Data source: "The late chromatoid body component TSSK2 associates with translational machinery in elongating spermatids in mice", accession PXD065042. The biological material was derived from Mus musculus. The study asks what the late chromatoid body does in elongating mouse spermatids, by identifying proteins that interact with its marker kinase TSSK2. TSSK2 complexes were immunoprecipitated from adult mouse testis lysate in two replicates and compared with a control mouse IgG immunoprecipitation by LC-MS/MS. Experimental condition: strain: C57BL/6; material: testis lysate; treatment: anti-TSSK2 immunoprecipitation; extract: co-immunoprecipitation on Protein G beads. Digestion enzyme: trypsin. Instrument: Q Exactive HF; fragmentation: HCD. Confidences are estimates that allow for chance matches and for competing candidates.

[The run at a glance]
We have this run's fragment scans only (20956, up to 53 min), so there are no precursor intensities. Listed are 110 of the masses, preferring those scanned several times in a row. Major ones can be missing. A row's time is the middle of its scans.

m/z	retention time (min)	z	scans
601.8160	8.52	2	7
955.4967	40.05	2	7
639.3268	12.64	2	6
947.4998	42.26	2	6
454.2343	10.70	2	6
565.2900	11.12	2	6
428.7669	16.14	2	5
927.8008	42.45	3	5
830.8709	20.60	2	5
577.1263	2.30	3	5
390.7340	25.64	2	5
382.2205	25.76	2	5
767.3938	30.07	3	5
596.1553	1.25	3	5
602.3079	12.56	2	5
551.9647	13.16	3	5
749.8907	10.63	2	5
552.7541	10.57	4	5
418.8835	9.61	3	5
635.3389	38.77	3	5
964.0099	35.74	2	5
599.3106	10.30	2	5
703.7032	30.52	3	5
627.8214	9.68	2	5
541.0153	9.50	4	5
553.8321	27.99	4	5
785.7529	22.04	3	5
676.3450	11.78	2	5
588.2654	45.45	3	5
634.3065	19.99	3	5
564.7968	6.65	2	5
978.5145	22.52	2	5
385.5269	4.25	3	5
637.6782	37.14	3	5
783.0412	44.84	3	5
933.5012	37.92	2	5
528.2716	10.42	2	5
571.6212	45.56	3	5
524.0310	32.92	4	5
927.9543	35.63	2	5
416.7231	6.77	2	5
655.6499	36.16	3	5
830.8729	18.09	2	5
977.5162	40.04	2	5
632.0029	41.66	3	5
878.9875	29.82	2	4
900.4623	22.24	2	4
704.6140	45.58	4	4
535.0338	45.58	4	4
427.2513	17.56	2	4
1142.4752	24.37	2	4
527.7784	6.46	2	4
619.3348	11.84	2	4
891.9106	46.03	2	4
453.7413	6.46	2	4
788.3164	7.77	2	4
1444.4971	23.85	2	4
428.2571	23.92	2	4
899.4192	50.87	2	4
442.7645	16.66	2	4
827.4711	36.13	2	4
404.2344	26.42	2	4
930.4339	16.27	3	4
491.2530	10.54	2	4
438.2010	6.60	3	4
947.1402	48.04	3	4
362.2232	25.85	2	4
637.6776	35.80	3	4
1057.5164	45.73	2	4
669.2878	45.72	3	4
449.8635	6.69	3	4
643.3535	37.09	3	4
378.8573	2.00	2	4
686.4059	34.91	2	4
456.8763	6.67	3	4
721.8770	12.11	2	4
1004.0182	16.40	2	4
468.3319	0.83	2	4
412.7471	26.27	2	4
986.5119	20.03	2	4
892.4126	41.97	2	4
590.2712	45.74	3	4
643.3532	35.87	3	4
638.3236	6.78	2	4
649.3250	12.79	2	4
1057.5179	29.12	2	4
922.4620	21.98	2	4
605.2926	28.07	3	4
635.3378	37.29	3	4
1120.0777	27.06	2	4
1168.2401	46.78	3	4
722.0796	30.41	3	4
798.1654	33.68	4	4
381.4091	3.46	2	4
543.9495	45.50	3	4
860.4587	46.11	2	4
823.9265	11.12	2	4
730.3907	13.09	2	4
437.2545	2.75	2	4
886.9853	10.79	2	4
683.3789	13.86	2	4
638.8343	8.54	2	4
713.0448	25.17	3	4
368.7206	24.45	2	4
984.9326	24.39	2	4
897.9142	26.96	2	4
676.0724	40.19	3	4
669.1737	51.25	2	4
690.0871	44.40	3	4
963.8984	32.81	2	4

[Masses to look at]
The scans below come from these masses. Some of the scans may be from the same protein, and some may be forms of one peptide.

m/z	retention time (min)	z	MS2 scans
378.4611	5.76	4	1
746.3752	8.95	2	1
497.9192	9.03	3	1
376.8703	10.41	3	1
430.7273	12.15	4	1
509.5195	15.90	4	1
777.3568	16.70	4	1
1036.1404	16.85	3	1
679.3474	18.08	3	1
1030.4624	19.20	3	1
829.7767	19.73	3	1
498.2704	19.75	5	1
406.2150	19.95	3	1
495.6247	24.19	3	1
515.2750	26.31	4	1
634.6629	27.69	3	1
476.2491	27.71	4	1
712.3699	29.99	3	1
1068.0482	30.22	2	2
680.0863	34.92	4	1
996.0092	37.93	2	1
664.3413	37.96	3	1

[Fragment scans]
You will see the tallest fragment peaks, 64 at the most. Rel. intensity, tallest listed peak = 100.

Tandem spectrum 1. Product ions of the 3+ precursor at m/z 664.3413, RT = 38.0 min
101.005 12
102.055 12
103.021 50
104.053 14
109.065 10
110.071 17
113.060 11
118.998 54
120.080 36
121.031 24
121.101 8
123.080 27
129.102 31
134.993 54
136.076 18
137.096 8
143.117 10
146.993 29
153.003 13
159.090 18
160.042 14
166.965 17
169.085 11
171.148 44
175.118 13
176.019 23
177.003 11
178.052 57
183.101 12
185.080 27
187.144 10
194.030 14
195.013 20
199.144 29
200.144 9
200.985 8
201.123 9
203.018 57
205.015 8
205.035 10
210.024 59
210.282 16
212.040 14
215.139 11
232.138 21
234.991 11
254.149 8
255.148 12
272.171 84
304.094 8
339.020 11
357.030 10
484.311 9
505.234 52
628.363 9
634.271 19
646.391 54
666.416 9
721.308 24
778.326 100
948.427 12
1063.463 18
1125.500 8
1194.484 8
Peptide candidates:
* VVASLLTLMDGIGSEGSEGR (0.99)
Peak annotations: 778.33 = y8; 505.23 = y5; 171.15 = a2; 199.14 = b2; 721.31 = y7; 232.14 = y2; 634.27 = y6; 1063.46 = y11; 104.05 = Imm-M; 175.12 = y1; 102.06 = Imm-E; 948.43 = y10; 666.42 = b7-H2O; 304.09 = internal MDG; 1194.48 = y12

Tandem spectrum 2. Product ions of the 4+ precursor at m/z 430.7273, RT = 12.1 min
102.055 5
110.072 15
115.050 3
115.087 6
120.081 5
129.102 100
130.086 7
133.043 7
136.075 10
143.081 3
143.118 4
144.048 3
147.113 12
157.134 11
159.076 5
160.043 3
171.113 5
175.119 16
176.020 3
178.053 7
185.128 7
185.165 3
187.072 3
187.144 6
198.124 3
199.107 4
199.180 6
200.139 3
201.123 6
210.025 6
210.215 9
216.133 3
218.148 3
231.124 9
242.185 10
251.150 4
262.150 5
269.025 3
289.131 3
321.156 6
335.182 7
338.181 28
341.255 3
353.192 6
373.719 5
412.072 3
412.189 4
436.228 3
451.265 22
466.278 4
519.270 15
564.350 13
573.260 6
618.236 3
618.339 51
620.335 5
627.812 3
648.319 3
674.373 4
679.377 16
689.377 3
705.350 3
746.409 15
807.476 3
Peptide candidates:
* SKHLTGEC(+57.02)KDLIYR (0.98)
Peak annotations: 338.18 = y2; 451.27 = y3; 175.12 = y1; 679.38 = y5; 110.07 = Imm-H; 564.35 = y4; 136.08 = Imm-Y; 335.18 = b3-H2O; 133.04 = Imm-C(cam); 353.19 = b3; 321.16 = y2-NH3; 102.06 = Imm-E; 466.28 = b4; 199.11 = b2-NH3; 216.13 = b2; 198.12 = b2-H2O; 807.48 = y6; 627.81 = y10++

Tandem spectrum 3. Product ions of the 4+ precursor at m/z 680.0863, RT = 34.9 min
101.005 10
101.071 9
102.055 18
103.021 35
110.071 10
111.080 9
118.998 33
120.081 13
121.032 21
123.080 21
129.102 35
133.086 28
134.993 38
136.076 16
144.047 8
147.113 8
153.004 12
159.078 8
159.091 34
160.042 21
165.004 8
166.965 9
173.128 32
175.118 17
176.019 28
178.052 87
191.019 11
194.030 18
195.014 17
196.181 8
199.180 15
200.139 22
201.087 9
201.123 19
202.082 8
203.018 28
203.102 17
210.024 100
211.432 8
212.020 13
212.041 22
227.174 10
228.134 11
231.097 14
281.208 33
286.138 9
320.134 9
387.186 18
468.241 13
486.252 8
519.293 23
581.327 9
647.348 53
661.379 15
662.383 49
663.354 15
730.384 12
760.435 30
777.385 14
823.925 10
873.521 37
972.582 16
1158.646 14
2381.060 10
Peptide candidates:
* TEEQIAAEEAWYETEKVWLVHR (0.60)
Peak annotations: 159.09 = Imm-W; 102.06 = Imm-E; 203.10 = a2; 175.12 = y1; 136.08 = Imm-Y; 231.10 = b2; 730.38 = y11++; 110.07 = Imm-H; 101.07 = Imm-Q
Further peaks fit a co-eluting peptide: SLGEVLLPVFER/2 at m/z 679.89, with 201.12 = b2; 387.19 = b4; 486.25 = b5; 647.35 = y5; 760.44 = y6; 873.52 = y7; 972.58 = y8; 1158.65 = y10

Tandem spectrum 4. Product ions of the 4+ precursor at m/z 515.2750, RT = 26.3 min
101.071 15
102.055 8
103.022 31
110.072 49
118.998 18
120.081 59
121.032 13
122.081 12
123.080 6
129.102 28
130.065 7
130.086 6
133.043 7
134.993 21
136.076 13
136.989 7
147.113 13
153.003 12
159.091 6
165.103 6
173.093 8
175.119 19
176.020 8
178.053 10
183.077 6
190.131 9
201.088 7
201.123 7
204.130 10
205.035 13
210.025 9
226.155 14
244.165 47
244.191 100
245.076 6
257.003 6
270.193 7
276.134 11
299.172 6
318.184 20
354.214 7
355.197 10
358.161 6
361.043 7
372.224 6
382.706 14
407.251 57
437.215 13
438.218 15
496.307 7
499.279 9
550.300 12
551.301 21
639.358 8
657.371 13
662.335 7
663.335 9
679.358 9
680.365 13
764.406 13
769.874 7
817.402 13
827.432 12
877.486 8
Peptide candidates:
* RLHIDEILNHC(+57.02)WVQPK (0.99)
Peak annotations: 407.25 = b3; 110.07 = Imm-H; 244.17 = y2; 129.10 = y1-H2O; 318.18 = b5++; 101.07 = Imm-Q; 382.71 = b6++; 226.16 = y2-H2O; 147.11 = y1; 764.41 = b6; 817.40 = y6; 657.37 = y5; 204.13 = b3++; 355.20 = y3-NH3; 877.49 = b7; 102.06 = Imm-E; 133.04 = Imm-C(cam); 769.87 = y12++; 270.19 = b2; 354.21 = y3-H2O; 159.09 = Imm-W; 358.16 = internal IDE; 372.22 = y3; 130.09 = y1-NH3

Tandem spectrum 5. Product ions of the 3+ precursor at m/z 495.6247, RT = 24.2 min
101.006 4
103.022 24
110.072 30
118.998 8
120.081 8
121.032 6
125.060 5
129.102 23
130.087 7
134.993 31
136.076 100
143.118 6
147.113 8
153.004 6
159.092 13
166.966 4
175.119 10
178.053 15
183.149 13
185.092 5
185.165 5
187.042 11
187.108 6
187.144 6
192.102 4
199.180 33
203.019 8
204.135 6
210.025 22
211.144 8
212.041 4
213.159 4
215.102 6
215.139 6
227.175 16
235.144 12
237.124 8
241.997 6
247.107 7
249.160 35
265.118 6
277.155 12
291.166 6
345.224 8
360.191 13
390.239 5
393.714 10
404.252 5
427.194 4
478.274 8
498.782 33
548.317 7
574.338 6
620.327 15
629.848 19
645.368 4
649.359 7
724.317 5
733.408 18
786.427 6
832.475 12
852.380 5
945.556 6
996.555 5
Peptide candidates:
* IIYVPLPDAATRR (0.99)
Peak annotations: 136.08 = Imm-Y; 199.18 = a2; 498.78 = y9++; 629.85 = y11++; 227.18 = b2; 360.19 = internal YVP; 393.71 = y7++; 175.12 = y1; 548.32 = y10++; 574.34 = y5; 786.43 = y7; 390.24 = b3; 996.56 = y9

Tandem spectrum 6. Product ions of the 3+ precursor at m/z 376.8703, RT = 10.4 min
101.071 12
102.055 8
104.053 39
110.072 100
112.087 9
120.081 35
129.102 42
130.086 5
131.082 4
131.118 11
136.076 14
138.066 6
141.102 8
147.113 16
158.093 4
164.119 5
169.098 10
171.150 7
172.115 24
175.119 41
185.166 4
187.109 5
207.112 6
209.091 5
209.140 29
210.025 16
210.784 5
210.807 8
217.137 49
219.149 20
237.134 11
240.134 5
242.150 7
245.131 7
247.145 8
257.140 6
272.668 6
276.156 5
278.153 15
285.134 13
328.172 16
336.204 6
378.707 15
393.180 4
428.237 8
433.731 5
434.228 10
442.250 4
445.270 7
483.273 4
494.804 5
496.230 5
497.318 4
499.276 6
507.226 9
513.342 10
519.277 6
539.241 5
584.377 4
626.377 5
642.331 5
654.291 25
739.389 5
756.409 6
Peptide candidates:
* MLQPDVNRR (0.99)
Peak annotations: 217.14 = a2; 175.12 = y1; 104.05 = Imm-M; 378.71 = y6++; 101.07 = Imm-Q; 434.23 = y7-NH3++; 112.09 = Imm-R-NH3; 428.24 = y3-NH3; 245.13 = b2; 445.27 = y3; 272.67 = y4++; 499.28 = y8++; 756.41 = y6; 642.33 = y5-NH3; 739.39 = y6-NH3; 433.73 = y7-H2O++; 158.09 = y1-NH3

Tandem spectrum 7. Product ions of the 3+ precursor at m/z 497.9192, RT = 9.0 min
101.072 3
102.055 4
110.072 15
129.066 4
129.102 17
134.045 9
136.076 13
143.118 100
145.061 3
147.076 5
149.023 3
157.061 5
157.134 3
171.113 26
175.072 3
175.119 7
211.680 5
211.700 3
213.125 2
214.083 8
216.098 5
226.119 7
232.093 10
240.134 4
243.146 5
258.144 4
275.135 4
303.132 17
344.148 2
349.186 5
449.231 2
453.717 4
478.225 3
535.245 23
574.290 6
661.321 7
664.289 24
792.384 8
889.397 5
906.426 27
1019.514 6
Peptide candidates:
* GLSSGAINKEGESSR (0.99)
Peak annotations: 143.12 = a2; 906.43 = y8; 171.11 = b2; 664.29 = y6; 535.25 = y5; 303.13 = internal SSGA; 232.09 = internal SSG; 214.08 = internal SSG-H2O; 792.38 = y7; 661.32 = y13++; 175.12 = y1; 574.29 = y11++; 1019.51 = y9; 243.15 = internal NK; 147.08 = internal SS-CO; 349.19 = y3; 216.10 = internal SGA; 157.06 = internal SS-H2O; 889.40 = y8-NH3; 102.06 = Imm-E; 129.07 = internal GA; 453.72 = y8++; 258.14 = b3; 240.13 = b3-H2O; 478.23 = y4; 145.06 = internal SG; 101.07 = internal GA-CO; 175.07 = internal SS

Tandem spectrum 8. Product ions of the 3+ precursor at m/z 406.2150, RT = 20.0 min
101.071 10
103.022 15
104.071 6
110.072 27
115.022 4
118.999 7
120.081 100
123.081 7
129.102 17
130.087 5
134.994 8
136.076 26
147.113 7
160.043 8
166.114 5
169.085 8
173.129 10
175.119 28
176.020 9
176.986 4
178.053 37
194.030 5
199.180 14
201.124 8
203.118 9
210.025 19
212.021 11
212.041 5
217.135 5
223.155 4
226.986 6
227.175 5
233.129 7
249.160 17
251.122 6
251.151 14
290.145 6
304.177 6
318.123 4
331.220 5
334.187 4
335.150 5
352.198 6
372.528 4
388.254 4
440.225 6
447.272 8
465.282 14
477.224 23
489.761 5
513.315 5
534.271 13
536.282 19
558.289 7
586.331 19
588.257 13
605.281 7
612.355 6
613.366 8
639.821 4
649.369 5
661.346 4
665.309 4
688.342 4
Peptide candidates:
* HLTLFQAAC(+57.02)R (0.99)
Peak annotations: 120.08 = Imm-F; 175.12 = y1; 110.07 = Imm-H; 477.22 = y4; 465.28 = b4; 251.15 = b2; 588.26 = y5-NH3; 101.07 = Imm-Q; 447.27 = b4-H2O; 605.28 = y5; 352.20 = b3; 612.36 = b5; 335.15 = y2; 223.16 = a2; 318.12 = y2-NH3; 334.19 = b3-H2O

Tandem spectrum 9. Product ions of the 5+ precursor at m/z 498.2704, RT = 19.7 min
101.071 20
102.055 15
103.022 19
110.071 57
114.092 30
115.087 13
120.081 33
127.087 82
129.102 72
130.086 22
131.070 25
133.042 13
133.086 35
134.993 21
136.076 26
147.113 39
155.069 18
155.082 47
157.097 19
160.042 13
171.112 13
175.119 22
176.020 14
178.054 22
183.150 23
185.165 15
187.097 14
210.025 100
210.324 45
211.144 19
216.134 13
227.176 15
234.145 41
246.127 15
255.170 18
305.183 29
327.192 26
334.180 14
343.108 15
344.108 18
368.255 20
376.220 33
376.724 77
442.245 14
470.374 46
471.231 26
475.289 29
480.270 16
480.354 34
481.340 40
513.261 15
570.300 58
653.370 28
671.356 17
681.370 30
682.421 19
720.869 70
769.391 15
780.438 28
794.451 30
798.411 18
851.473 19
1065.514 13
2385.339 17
Peptide candidates:
* VGERQPLLGPPESMREHVVAASK (0.99)
Peak annotations: 129.10 = a2; 720.87 = y13++; 570.30 = b5; 110.07 = Imm-H; 234.15 = y2; 147.11 = y1; 376.22 = y4; 475.29 = y5; 305.18 = y3; 780.44 = b7; 471.23 = internal GERQ; 130.09 = y1-NH3; 101.07 = Imm-Q; 157.10 = b2; 513.26 = y14+++; 102.06 = Imm-E; 769.39 = y14++; 442.25 = b4; 334.18 = b6++; 216.13 = y2-H2O

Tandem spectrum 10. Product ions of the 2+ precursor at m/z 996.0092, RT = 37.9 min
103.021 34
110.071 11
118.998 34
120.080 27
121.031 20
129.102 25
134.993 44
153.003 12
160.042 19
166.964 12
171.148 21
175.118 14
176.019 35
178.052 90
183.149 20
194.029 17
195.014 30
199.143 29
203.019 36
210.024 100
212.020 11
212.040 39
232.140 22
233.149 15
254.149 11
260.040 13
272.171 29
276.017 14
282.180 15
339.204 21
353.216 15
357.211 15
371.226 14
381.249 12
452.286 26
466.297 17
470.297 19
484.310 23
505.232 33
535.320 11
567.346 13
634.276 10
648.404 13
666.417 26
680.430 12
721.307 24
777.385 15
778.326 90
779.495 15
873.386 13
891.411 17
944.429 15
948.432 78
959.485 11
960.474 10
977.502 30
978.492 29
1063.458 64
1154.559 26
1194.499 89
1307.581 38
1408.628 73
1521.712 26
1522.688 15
Same neutral mass as scan 1, in a different charge state and at about the same time. The peaks in common include scan 1's y2, y5, y6, y7, y8, y10, y11 and y12.
Peptide candidates:
* VVASLLTLMDGIGSEGSEGR (0.99)
Peak annotations: 778.33 = y8; 1194.50 = y12; 948.43 = y10; 1408.63 = y14; 1063.46 = y11; 1307.58 = y13; 505.23 = y5; 199.14 = b2; 452.29 = b5-H2O; 1521.71 = y15; 666.42 = b7-H2O; 721.31 = y7; 232.14 = y2; 339.20 = b4-H2O; 171.15 = a2; 470.30 = b5; 891.41 = y9; 779.50 = b8-H2O; 357.21 = b4; 371.23 = internal VASL; 175.12 = y1; 634.28 = y6

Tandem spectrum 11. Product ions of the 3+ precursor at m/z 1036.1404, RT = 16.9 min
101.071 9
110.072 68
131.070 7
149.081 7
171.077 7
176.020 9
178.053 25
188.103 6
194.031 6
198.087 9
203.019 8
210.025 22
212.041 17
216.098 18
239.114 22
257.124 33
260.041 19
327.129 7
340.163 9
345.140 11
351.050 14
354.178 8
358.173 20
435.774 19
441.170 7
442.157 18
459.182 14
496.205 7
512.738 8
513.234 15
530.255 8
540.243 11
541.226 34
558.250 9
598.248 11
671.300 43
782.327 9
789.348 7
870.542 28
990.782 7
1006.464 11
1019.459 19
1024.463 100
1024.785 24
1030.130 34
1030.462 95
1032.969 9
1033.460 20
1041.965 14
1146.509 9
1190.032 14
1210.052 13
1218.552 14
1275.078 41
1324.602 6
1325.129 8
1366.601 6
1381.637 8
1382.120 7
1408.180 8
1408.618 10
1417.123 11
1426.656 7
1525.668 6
Peptide candidates:
* QSENVGLSSELNRDTEEGHPQQPSETHT (0.90)
Peak annotations: 1024.46 = y9; 1030.46 = p-NH3+++; 110.07 = Imm-H; 671.30 = y6; 1275.08 = y23++; 541.23 = b5-NH3; 1030.13 = p-H2O+++; 257.12 = y2; 239.11 = y2-H2O; 358.17 = y3; 1033.46 = b19-NH3++; 216.10 = b2; 442.16 = b4-NH3; 1190.03 = y21++; 459.18 = b4; 1218.55 = y11; 1041.97 = b19++; 1210.05 = b22-NH3++; 345.14 = b3; 598.25 = b6-NH3; 1417.12 = b26-NH3++; 1006.46 = y9-H2O; 540.24 = b5-H2O; 340.16 = y3-H2O; 1032.97 = b19-H2O++; 101.07 = a1; 558.25 = b5; 1146.51 = y20++; 198.09 = b2-H2O; 782.33 = y7-NH3; 512.74 = y9++; 354.18 = internal PQQ; 1381.64 = y25++; 530.26 = a5; 441.17 = b4-H2O; 327.13 = b3-H2O; 789.35 = y14++; 1366.60 = b25-NH3++; 1324.60 = y24++; 188.10 = a2

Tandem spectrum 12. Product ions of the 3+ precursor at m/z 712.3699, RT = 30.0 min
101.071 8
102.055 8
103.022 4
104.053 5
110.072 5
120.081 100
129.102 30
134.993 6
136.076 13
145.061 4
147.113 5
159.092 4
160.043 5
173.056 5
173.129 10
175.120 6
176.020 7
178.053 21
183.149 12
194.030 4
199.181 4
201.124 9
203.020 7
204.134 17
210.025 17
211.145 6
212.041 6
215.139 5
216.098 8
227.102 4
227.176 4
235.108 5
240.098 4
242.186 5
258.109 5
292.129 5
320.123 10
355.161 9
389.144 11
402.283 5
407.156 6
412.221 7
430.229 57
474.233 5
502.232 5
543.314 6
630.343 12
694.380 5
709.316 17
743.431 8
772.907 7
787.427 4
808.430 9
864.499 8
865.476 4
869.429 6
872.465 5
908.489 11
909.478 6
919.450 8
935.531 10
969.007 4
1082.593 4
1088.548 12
Peptide candidates:
* DGFSLASQLKSEELSLPEGK (0.99)
Peak annotations: 120.08 = Imm-F; 430.23 = y4; 129.10 = y1-H2O; 204.13 = y2; 183.15 = internal LP-CO; 630.34 = y6; 1088.55 = y10; 389.14 = b4-H2O; 908.49 = y17++; 173.13 = internal SL-CO; 320.12 = b3; 808.43 = y15++; 201.12 = internal SL; 743.43 = y7; 216.10 = internal SQ; 101.07 = Imm-Q; 919.45 = b9; 102.06 = Imm-E; 772.91 = y14++; 412.22 = y4-H2O; 407.16 = b4; 211.15 = internal LP; 543.31 = y5; 235.11 = internal FS; 292.13 = a3; 502.23 = b5-H2O; 147.11 = y1; 173.06 = b2; 872.47 = y8; 242.19 = internal LK; 227.10 = internal PE; 145.06 = a2

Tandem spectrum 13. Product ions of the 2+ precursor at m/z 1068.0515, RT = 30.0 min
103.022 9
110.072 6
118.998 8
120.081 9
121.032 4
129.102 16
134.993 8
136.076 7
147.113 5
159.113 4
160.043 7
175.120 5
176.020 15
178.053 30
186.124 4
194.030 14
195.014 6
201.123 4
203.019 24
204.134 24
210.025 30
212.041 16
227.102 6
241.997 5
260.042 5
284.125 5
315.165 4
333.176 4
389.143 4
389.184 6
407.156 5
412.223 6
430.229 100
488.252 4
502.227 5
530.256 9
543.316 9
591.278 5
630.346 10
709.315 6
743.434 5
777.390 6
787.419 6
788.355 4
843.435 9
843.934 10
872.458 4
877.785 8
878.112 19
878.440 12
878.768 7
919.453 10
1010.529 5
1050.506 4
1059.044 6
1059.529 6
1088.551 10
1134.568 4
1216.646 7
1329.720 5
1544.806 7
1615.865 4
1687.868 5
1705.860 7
The same neutral mass as scan 12, in a different charge state and at about the same time. Recurring here: that scan's y1, y2, y4, y5, y6, y7, y8 and y10.
Peptide candidates:
* DGFSLASQLKSEELSLPEGK (0.99)
Peak annotations: 430.23 = y4; 204.13 = y2; 129.10 = y1-H2O; 630.35 = y6; 1088.55 = y10; 919.45 = b9; 120.08 = Imm-F; 543.32 = y5; 1216.65 = y11; 1544.81 = y14; 1705.86 = b16; 1059.04 = p-H2O++; 412.22 = y4-H2O; 227.10 = internal PE; 1059.53 = p-NH3++; 502.23 = b5-H2O; 147.11 = y1; 1329.72 = y12; 591.28 = b6; 284.13 = internal PEG; 743.43 = y7; 407.16 = b4; 1010.53 = y19++; 1687.87 = b16-H2O; 872.46 = y8; 389.14 = b4-H2O; 201.12 = internal SL; 788.36 = b8-H2O; 186.12 = y2-H2O; 315.17 = y3-H2O; 1134.57 = b11; 1615.87 = y15; 333.18 = y3

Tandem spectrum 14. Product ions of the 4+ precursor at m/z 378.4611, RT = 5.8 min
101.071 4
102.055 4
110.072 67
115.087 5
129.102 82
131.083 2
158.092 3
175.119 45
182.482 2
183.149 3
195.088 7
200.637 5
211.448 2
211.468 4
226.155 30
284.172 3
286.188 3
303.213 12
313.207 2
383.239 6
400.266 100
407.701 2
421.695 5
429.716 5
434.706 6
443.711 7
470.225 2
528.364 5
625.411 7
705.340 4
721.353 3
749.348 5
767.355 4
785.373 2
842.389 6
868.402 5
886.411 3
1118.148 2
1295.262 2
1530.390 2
Peptide candidates:
* HGFREGTTPKPKR (0.99)
Peak annotations: 400.27 = y3; 110.07 = Imm-H; 175.12 = y1; 226.16 = internal PK; 303.21 = y2; 443.71 = b8++; 195.09 = b2; 625.41 = y5; 434.71 = b8-H2O++; 383.24 = y3-NH3; 200.64 = y3++; 528.36 = y4; 868.40 = b8-H2O; 767.36 = b7-H2O; 102.06 = Imm-E; 158.09 = y1-NH3; 286.19 = y2-NH3; 886.41 = b8; 785.37 = b7; 313.21 = y5++

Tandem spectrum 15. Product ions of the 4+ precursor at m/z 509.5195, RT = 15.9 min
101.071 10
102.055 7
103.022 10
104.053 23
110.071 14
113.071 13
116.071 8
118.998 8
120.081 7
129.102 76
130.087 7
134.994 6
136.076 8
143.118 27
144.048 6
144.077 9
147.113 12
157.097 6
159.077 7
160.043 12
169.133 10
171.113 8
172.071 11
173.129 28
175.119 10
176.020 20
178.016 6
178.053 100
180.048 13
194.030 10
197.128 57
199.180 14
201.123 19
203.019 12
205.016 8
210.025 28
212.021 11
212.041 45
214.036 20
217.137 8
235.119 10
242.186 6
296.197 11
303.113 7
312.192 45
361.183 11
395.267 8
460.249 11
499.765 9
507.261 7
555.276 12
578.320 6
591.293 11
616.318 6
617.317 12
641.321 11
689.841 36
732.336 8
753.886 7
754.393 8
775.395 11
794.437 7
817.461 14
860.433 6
Peptide candidates:
* NGMILKPHFHKDWQQR (0.99)
Peak annotations: 689.84 = y10++; 104.05 = Imm-M; 110.07 = Imm-H; 617.32 = y4; 172.07 = b2; 641.32 = y9++; 175.12 = y1; 101.07 = Imm-Q; 144.08 = a2; 732.34 = y5; 754.39 = y11++ isotope; 753.89 = y11++; 303.11 = b3; 120.08 = Imm-F; 860.43 = y6; 578.32 = y13+++

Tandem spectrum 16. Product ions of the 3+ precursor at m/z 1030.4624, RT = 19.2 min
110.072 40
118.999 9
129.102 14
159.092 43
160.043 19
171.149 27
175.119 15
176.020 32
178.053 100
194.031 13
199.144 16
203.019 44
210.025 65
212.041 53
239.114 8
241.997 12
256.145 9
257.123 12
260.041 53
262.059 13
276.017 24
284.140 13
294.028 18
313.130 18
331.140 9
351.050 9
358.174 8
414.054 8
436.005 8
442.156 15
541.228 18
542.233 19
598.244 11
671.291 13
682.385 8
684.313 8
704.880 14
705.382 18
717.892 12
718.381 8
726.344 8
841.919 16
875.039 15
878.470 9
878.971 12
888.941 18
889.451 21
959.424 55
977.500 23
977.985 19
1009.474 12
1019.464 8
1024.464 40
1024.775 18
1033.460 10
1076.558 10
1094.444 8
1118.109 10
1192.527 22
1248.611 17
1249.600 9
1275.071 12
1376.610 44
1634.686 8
Against scan 11, the neutral mass is about 17.03 Da lighter. Shared peaks include that scan's y2, y3, y6, y9 and y23++. Moved by the same mass, divided by the ion's charge: that scan's b4 to 442.16, b5 to 541.23, b19++ to 1033.46.
Peptide candidates:
* (-17.03)-QSENVGLSSELNRDTEEGHPQQPSETHT (0.90)
Peak annotations: 110.07 = Imm-H; 1024.46 = y9; 541.23 = b5; 1024.78 = p-NH3+++; 442.16 = b4; 671.29 = y6; 1275.07 = y23++; 257.12 = y2; 598.24 = b6; 1033.46 = b19++; 358.17 = y3; 239.11 = y2-H2O

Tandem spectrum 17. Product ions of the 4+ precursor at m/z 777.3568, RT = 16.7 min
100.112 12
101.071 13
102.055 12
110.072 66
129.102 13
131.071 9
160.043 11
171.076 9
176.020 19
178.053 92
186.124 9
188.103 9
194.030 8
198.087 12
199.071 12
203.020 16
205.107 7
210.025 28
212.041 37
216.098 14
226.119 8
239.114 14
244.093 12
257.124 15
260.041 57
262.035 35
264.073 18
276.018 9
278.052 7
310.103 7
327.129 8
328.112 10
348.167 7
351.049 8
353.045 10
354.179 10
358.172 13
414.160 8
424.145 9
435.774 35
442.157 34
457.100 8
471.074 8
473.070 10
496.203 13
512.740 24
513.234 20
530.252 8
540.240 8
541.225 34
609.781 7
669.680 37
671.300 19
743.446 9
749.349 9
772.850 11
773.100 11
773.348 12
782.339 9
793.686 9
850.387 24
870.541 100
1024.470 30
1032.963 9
The same neutral mass as scan 11, in a different charge state and at about the same time. The peaks in common include that scan's b2, y2, y3, y6, y9 and y9++.
Peptide candidates:
* QSENVGLSSELNRDTEEGHPQQPSETHT (0.90)
Peak annotations: 110.07 = Imm-H; 442.16 = b4-NH3; 541.23 = b5-NH3; 1024.47 = y9; 850.39 = y23+++; 512.74 = y9++; 671.30 = y6; 257.12 = y2; 239.11 = y2-H2O; 216.10 = b2; 101.07 = a1; 358.17 = y3; 102.06 = y1-H2O; 198.09 = b2-H2O; 773.35 = p-NH3++++ isotope; 199.07 = b2-NH3; 772.85 = p-H2O++++; 773.10 = p-NH3++++; 328.11 = b3-NH3; 354.18 = internal PQQ; 1032.96 = b19-H2O++; 188.10 = a2; 793.69 = y21+++; 782.34 = y7-NH3; 327.13 = b3-H2O; 540.24 = b5-H2O; 609.78 = y11++

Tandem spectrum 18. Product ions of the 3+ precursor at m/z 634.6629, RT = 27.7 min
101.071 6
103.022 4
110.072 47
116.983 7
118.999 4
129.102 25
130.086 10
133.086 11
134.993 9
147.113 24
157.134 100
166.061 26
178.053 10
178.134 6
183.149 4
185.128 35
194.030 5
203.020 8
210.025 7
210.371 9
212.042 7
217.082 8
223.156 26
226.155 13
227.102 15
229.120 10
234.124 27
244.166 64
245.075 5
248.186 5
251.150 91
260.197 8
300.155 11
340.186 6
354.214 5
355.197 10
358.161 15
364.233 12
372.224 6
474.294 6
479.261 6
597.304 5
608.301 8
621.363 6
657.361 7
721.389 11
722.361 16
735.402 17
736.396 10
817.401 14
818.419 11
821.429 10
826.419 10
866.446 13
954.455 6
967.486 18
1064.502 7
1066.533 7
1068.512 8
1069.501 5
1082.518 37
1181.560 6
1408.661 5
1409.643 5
Relative to scan 4, the neutral mass is about 156.10 Da lighter. Recurring here: that scan's y1, y2, y3, y5 and y6. Moved by the same mass: that scan's b3 to 251.15 (b2 here), b6 to 608.30 (b5 here), b7 to 721.39 (b6 here).
Peptide candidates:
* LHIDEILNHC(+57.02)WVQPK (0.99)
Peak annotations: 251.15 = b2; 244.17 = y2; 110.07 = Imm-H; 223.16 = a2; 129.10 = y1-H2O; 147.11 = y1; 358.16 = internal IDE; 817.40 = y6; 226.16 = y2-H2O; 364.23 = b3; 721.39 = b6; 130.09 = y1-NH3; 355.20 = y3-NH3; 826.42 = y13++; 608.30 = b5; 1068.51 = y8; 657.36 = y5; 954.46 = y7; 101.07 = Imm-Q; 372.22 = y3; 479.26 = b4; 354.21 = y3-H2O
Further peaks fit a co-eluting peptide: ALDTMNFDVIK/2 at m/z 633.82, with 185.13 = b2; 260.20 = y2; 300.16 = b3; 474.29 = y4; 621.36 = y5; 735.40 = y6; 866.45 = y7; 967.49 = y8; 1082.52 = y9

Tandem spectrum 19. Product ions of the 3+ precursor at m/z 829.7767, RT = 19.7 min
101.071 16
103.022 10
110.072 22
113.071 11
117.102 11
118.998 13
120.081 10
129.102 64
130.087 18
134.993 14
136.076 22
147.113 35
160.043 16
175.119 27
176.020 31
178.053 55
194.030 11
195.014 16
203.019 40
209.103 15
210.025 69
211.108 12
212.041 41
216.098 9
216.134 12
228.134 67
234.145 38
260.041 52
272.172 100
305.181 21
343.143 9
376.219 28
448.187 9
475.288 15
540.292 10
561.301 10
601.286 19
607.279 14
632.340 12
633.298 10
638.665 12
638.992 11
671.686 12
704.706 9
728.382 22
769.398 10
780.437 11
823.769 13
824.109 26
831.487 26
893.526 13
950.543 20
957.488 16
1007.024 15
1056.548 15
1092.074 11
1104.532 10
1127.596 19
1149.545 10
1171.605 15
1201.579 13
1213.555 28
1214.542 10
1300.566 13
Same neutral mass as scan 9, in a different charge state and at about the same time. The peaks in common include scan 9's b7, y1, y2, y3, y4, y5 and y14++.
Peptide candidates:
* VGERQPLLGPPESMREHVVAASK (0.90)
Peak annotations: 129.10 = a2; 234.15 = y2; 147.11 = y1; 376.22 = y4; 824.11 = p-NH3+++; 110.07 = Imm-H; 305.18 = y3; 950.54 = b9; 1127.60 = y10; 130.09 = y1-NH3; 101.07 = Imm-Q; 957.49 = b17++; 1056.55 = b19++; 1007.02 = b18++; 475.29 = y5; 823.77 = p-H2O+++; 893.53 = b8; 216.13 = y2-H2O; 1092.07 = b20++; 780.44 = b7; 769.40 = y14++

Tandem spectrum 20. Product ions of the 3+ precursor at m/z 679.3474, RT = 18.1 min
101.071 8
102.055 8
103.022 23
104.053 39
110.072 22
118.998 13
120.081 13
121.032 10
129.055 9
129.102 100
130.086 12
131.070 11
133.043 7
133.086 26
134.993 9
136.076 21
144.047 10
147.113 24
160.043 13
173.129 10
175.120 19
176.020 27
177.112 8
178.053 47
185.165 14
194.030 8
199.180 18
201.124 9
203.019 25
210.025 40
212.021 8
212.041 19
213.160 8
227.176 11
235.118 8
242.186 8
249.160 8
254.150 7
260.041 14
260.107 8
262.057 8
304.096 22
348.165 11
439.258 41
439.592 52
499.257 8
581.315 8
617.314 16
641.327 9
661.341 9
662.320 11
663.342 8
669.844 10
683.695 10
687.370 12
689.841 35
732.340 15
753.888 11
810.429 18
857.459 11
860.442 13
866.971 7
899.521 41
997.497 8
Against scan 15, this peptide measures about 0.97 Da heavier. Recurring here: that scan's y1, y4, y5, y6, y10++ and y11++.
Peptide candidates:
* N(+0.98)GMILKPHFHKDWQQR (0.95)
Peak annotations: 104.05 = Imm-M; 689.84 = y10++; 110.07 = Imm-H; 304.10 = b3; 175.12 = y1; 810.43 = y12++; 617.31 = y4; 732.34 = y5; 860.44 = y6; 120.08 = Imm-F; 753.89 = y11++; 997.50 = y7; 101.07 = Imm-Q; 499.26 = y7++; 866.97 = y13++

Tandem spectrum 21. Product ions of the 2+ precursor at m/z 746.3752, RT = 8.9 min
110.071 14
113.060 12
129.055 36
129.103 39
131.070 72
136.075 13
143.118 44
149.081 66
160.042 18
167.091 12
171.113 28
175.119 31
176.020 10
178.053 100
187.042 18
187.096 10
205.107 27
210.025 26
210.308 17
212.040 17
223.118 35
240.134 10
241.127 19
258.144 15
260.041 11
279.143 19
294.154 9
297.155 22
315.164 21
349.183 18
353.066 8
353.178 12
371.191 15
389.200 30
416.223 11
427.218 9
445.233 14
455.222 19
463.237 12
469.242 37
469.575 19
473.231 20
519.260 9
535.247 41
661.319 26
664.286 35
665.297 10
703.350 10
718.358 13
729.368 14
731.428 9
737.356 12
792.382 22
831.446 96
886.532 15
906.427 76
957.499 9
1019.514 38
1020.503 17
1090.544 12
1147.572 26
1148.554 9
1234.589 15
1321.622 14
Same neutral mass as scan 7, in a different charge state and at about the same time. The peaks in common include scan 7's y1, y3, y5, y6, y7, y8, y9 and y13++.
Peptide candidates:
* GLSSGAINKEGESSR (0.99)
Peak annotations: 906.43 = y8; 143.12 = a2; 535.25 = y5; 1019.51 = y9; 664.29 = y6; 175.12 = y1; 171.11 = b2; 1147.57 = y11; 661.32 = y13++; 297.16 = internal KEG-H2O; 792.38 = y7; 315.16 = internal KEG; 473.23 = b6; 455.22 = b6-H2O; 349.18 = y3; 1234.59 = y12; 258.14 = b3; 1321.62 = y13; 1090.54 = y10; 240.13 = b3-H2O; 957.50 = b10

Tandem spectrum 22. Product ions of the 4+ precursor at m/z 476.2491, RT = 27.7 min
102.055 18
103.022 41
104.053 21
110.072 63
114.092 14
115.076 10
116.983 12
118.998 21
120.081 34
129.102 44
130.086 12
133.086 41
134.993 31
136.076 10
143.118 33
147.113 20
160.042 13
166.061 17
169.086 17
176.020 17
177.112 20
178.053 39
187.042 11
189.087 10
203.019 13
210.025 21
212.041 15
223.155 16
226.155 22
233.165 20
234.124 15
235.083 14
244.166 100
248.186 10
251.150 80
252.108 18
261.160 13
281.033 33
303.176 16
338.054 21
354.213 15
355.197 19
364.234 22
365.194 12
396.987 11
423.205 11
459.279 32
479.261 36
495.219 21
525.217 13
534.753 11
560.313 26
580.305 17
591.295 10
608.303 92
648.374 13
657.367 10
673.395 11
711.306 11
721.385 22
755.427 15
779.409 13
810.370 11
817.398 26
Same neutral mass as scan 18, at another charge and at about the same time. The peaks in common include that scan's b3, b4, b5, b6, y1, y2, y5 and y6.
Peptide candidates:
* LHIDEILNHC(+57.02)WVQPK (0.99)
Peak annotations: 244.17 = y2; 608.30 = b5; 251.15 = b2; 110.07 = Imm-H; 129.10 = y1-H2O; 479.26 = b4; 817.40 = y6; 721.39 = b6; 364.23 = b3; 226.16 = y2-H2O; 495.22 = internal HIDE; 147.11 = y1; 355.20 = y3-NH3; 102.06 = Imm-E; 580.31 = a5; 223.16 = a2; 354.21 = y3-H2O; 130.09 = y1-NH3; 365.19 = internal LNH; 534.75 = y8++; 657.37 = y5; 591.30 = y9++

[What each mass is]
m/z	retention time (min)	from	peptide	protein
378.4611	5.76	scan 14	HGFREGTTPKPKR	Rpl37
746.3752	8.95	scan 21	GLSSGAINKEGESSR	Tssk1b
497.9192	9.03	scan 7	GLSSGAINKEGESSR	Tssk1b
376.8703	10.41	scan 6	MLQPDVNRR	Tssk1b
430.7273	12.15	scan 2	SKHLTGEC(+57.02)KDLIYR	Tssk1b
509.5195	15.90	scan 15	NGMILKPHFHKDWQQR	Rpl13
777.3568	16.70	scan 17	QSENVGLSSELNRDTEEGHPQQPSETHT	Tssk1b
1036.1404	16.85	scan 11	QSENVGLSSELNRDTEEGHPQQPSETHT	Tssk1b
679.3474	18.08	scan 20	N(+0.98)GMILKPHFHKDWQQR	Rpl13
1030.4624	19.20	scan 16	(-17.03)-QSENVGLSSELNRDTEEGHPQQPSETHT	Tssk1b
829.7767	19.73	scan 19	VGERQPLLGPPESMREHVVAASK	Eif3c
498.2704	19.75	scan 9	VGERQPLLGPPESMREHVVAASK	Eif3c
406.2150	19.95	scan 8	HLTLFQAAC(+57.02)R	Myo18a
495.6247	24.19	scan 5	IIYVPLPDAATRR	Afg2a
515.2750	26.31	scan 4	RLHIDEILNHC(+57.02)WVQPK	Tssk1b
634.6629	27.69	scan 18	LHIDEILNHC(+57.02)WVQPK	Tssk1b
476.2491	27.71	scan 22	LHIDEILNHC(+57.02)WVQPK	Tssk1b
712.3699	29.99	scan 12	DGFSLASQLKSEELSLPEGK	Myo18a
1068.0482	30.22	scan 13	DGFSLASQLKSEELSLPEGK	Myo18a
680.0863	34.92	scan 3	TEEQIAAEEAWYETEKVWLVHR (uncertain)	Myo18a, if the peptide is right
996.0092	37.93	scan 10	VVASLLTLMDGIGSEGSEGR	Afg2a
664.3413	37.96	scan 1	VVASLLTLMDGIGSEGSEGR	Afg2a

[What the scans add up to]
- Scans 1, 5 and 10: 2 peptides of ATPase family gene 2 protein homolog A (Afg2a, Q3UMC0). These scans cover residues 473-492 and 791-803 of its 893 residues.
- Scans 2, 4, 6, 7, 11, 16, 17, 18, 21 and 22: 6 peptides of Testis-specific serine/threonine-protein kinase 1 (Tssk1b, Q61241). These scans cover residues 238-275, 278-292 and 338-365 of its 365 residues.
- Scans 8, 12 and 13: 2 peptides of Unconventional myosin-XVIIIa (Myo18a, Q9JMH9). These scans cover residues 358-377 and 1187-1196 of its 2050 residues. Scan 3 may belong here too.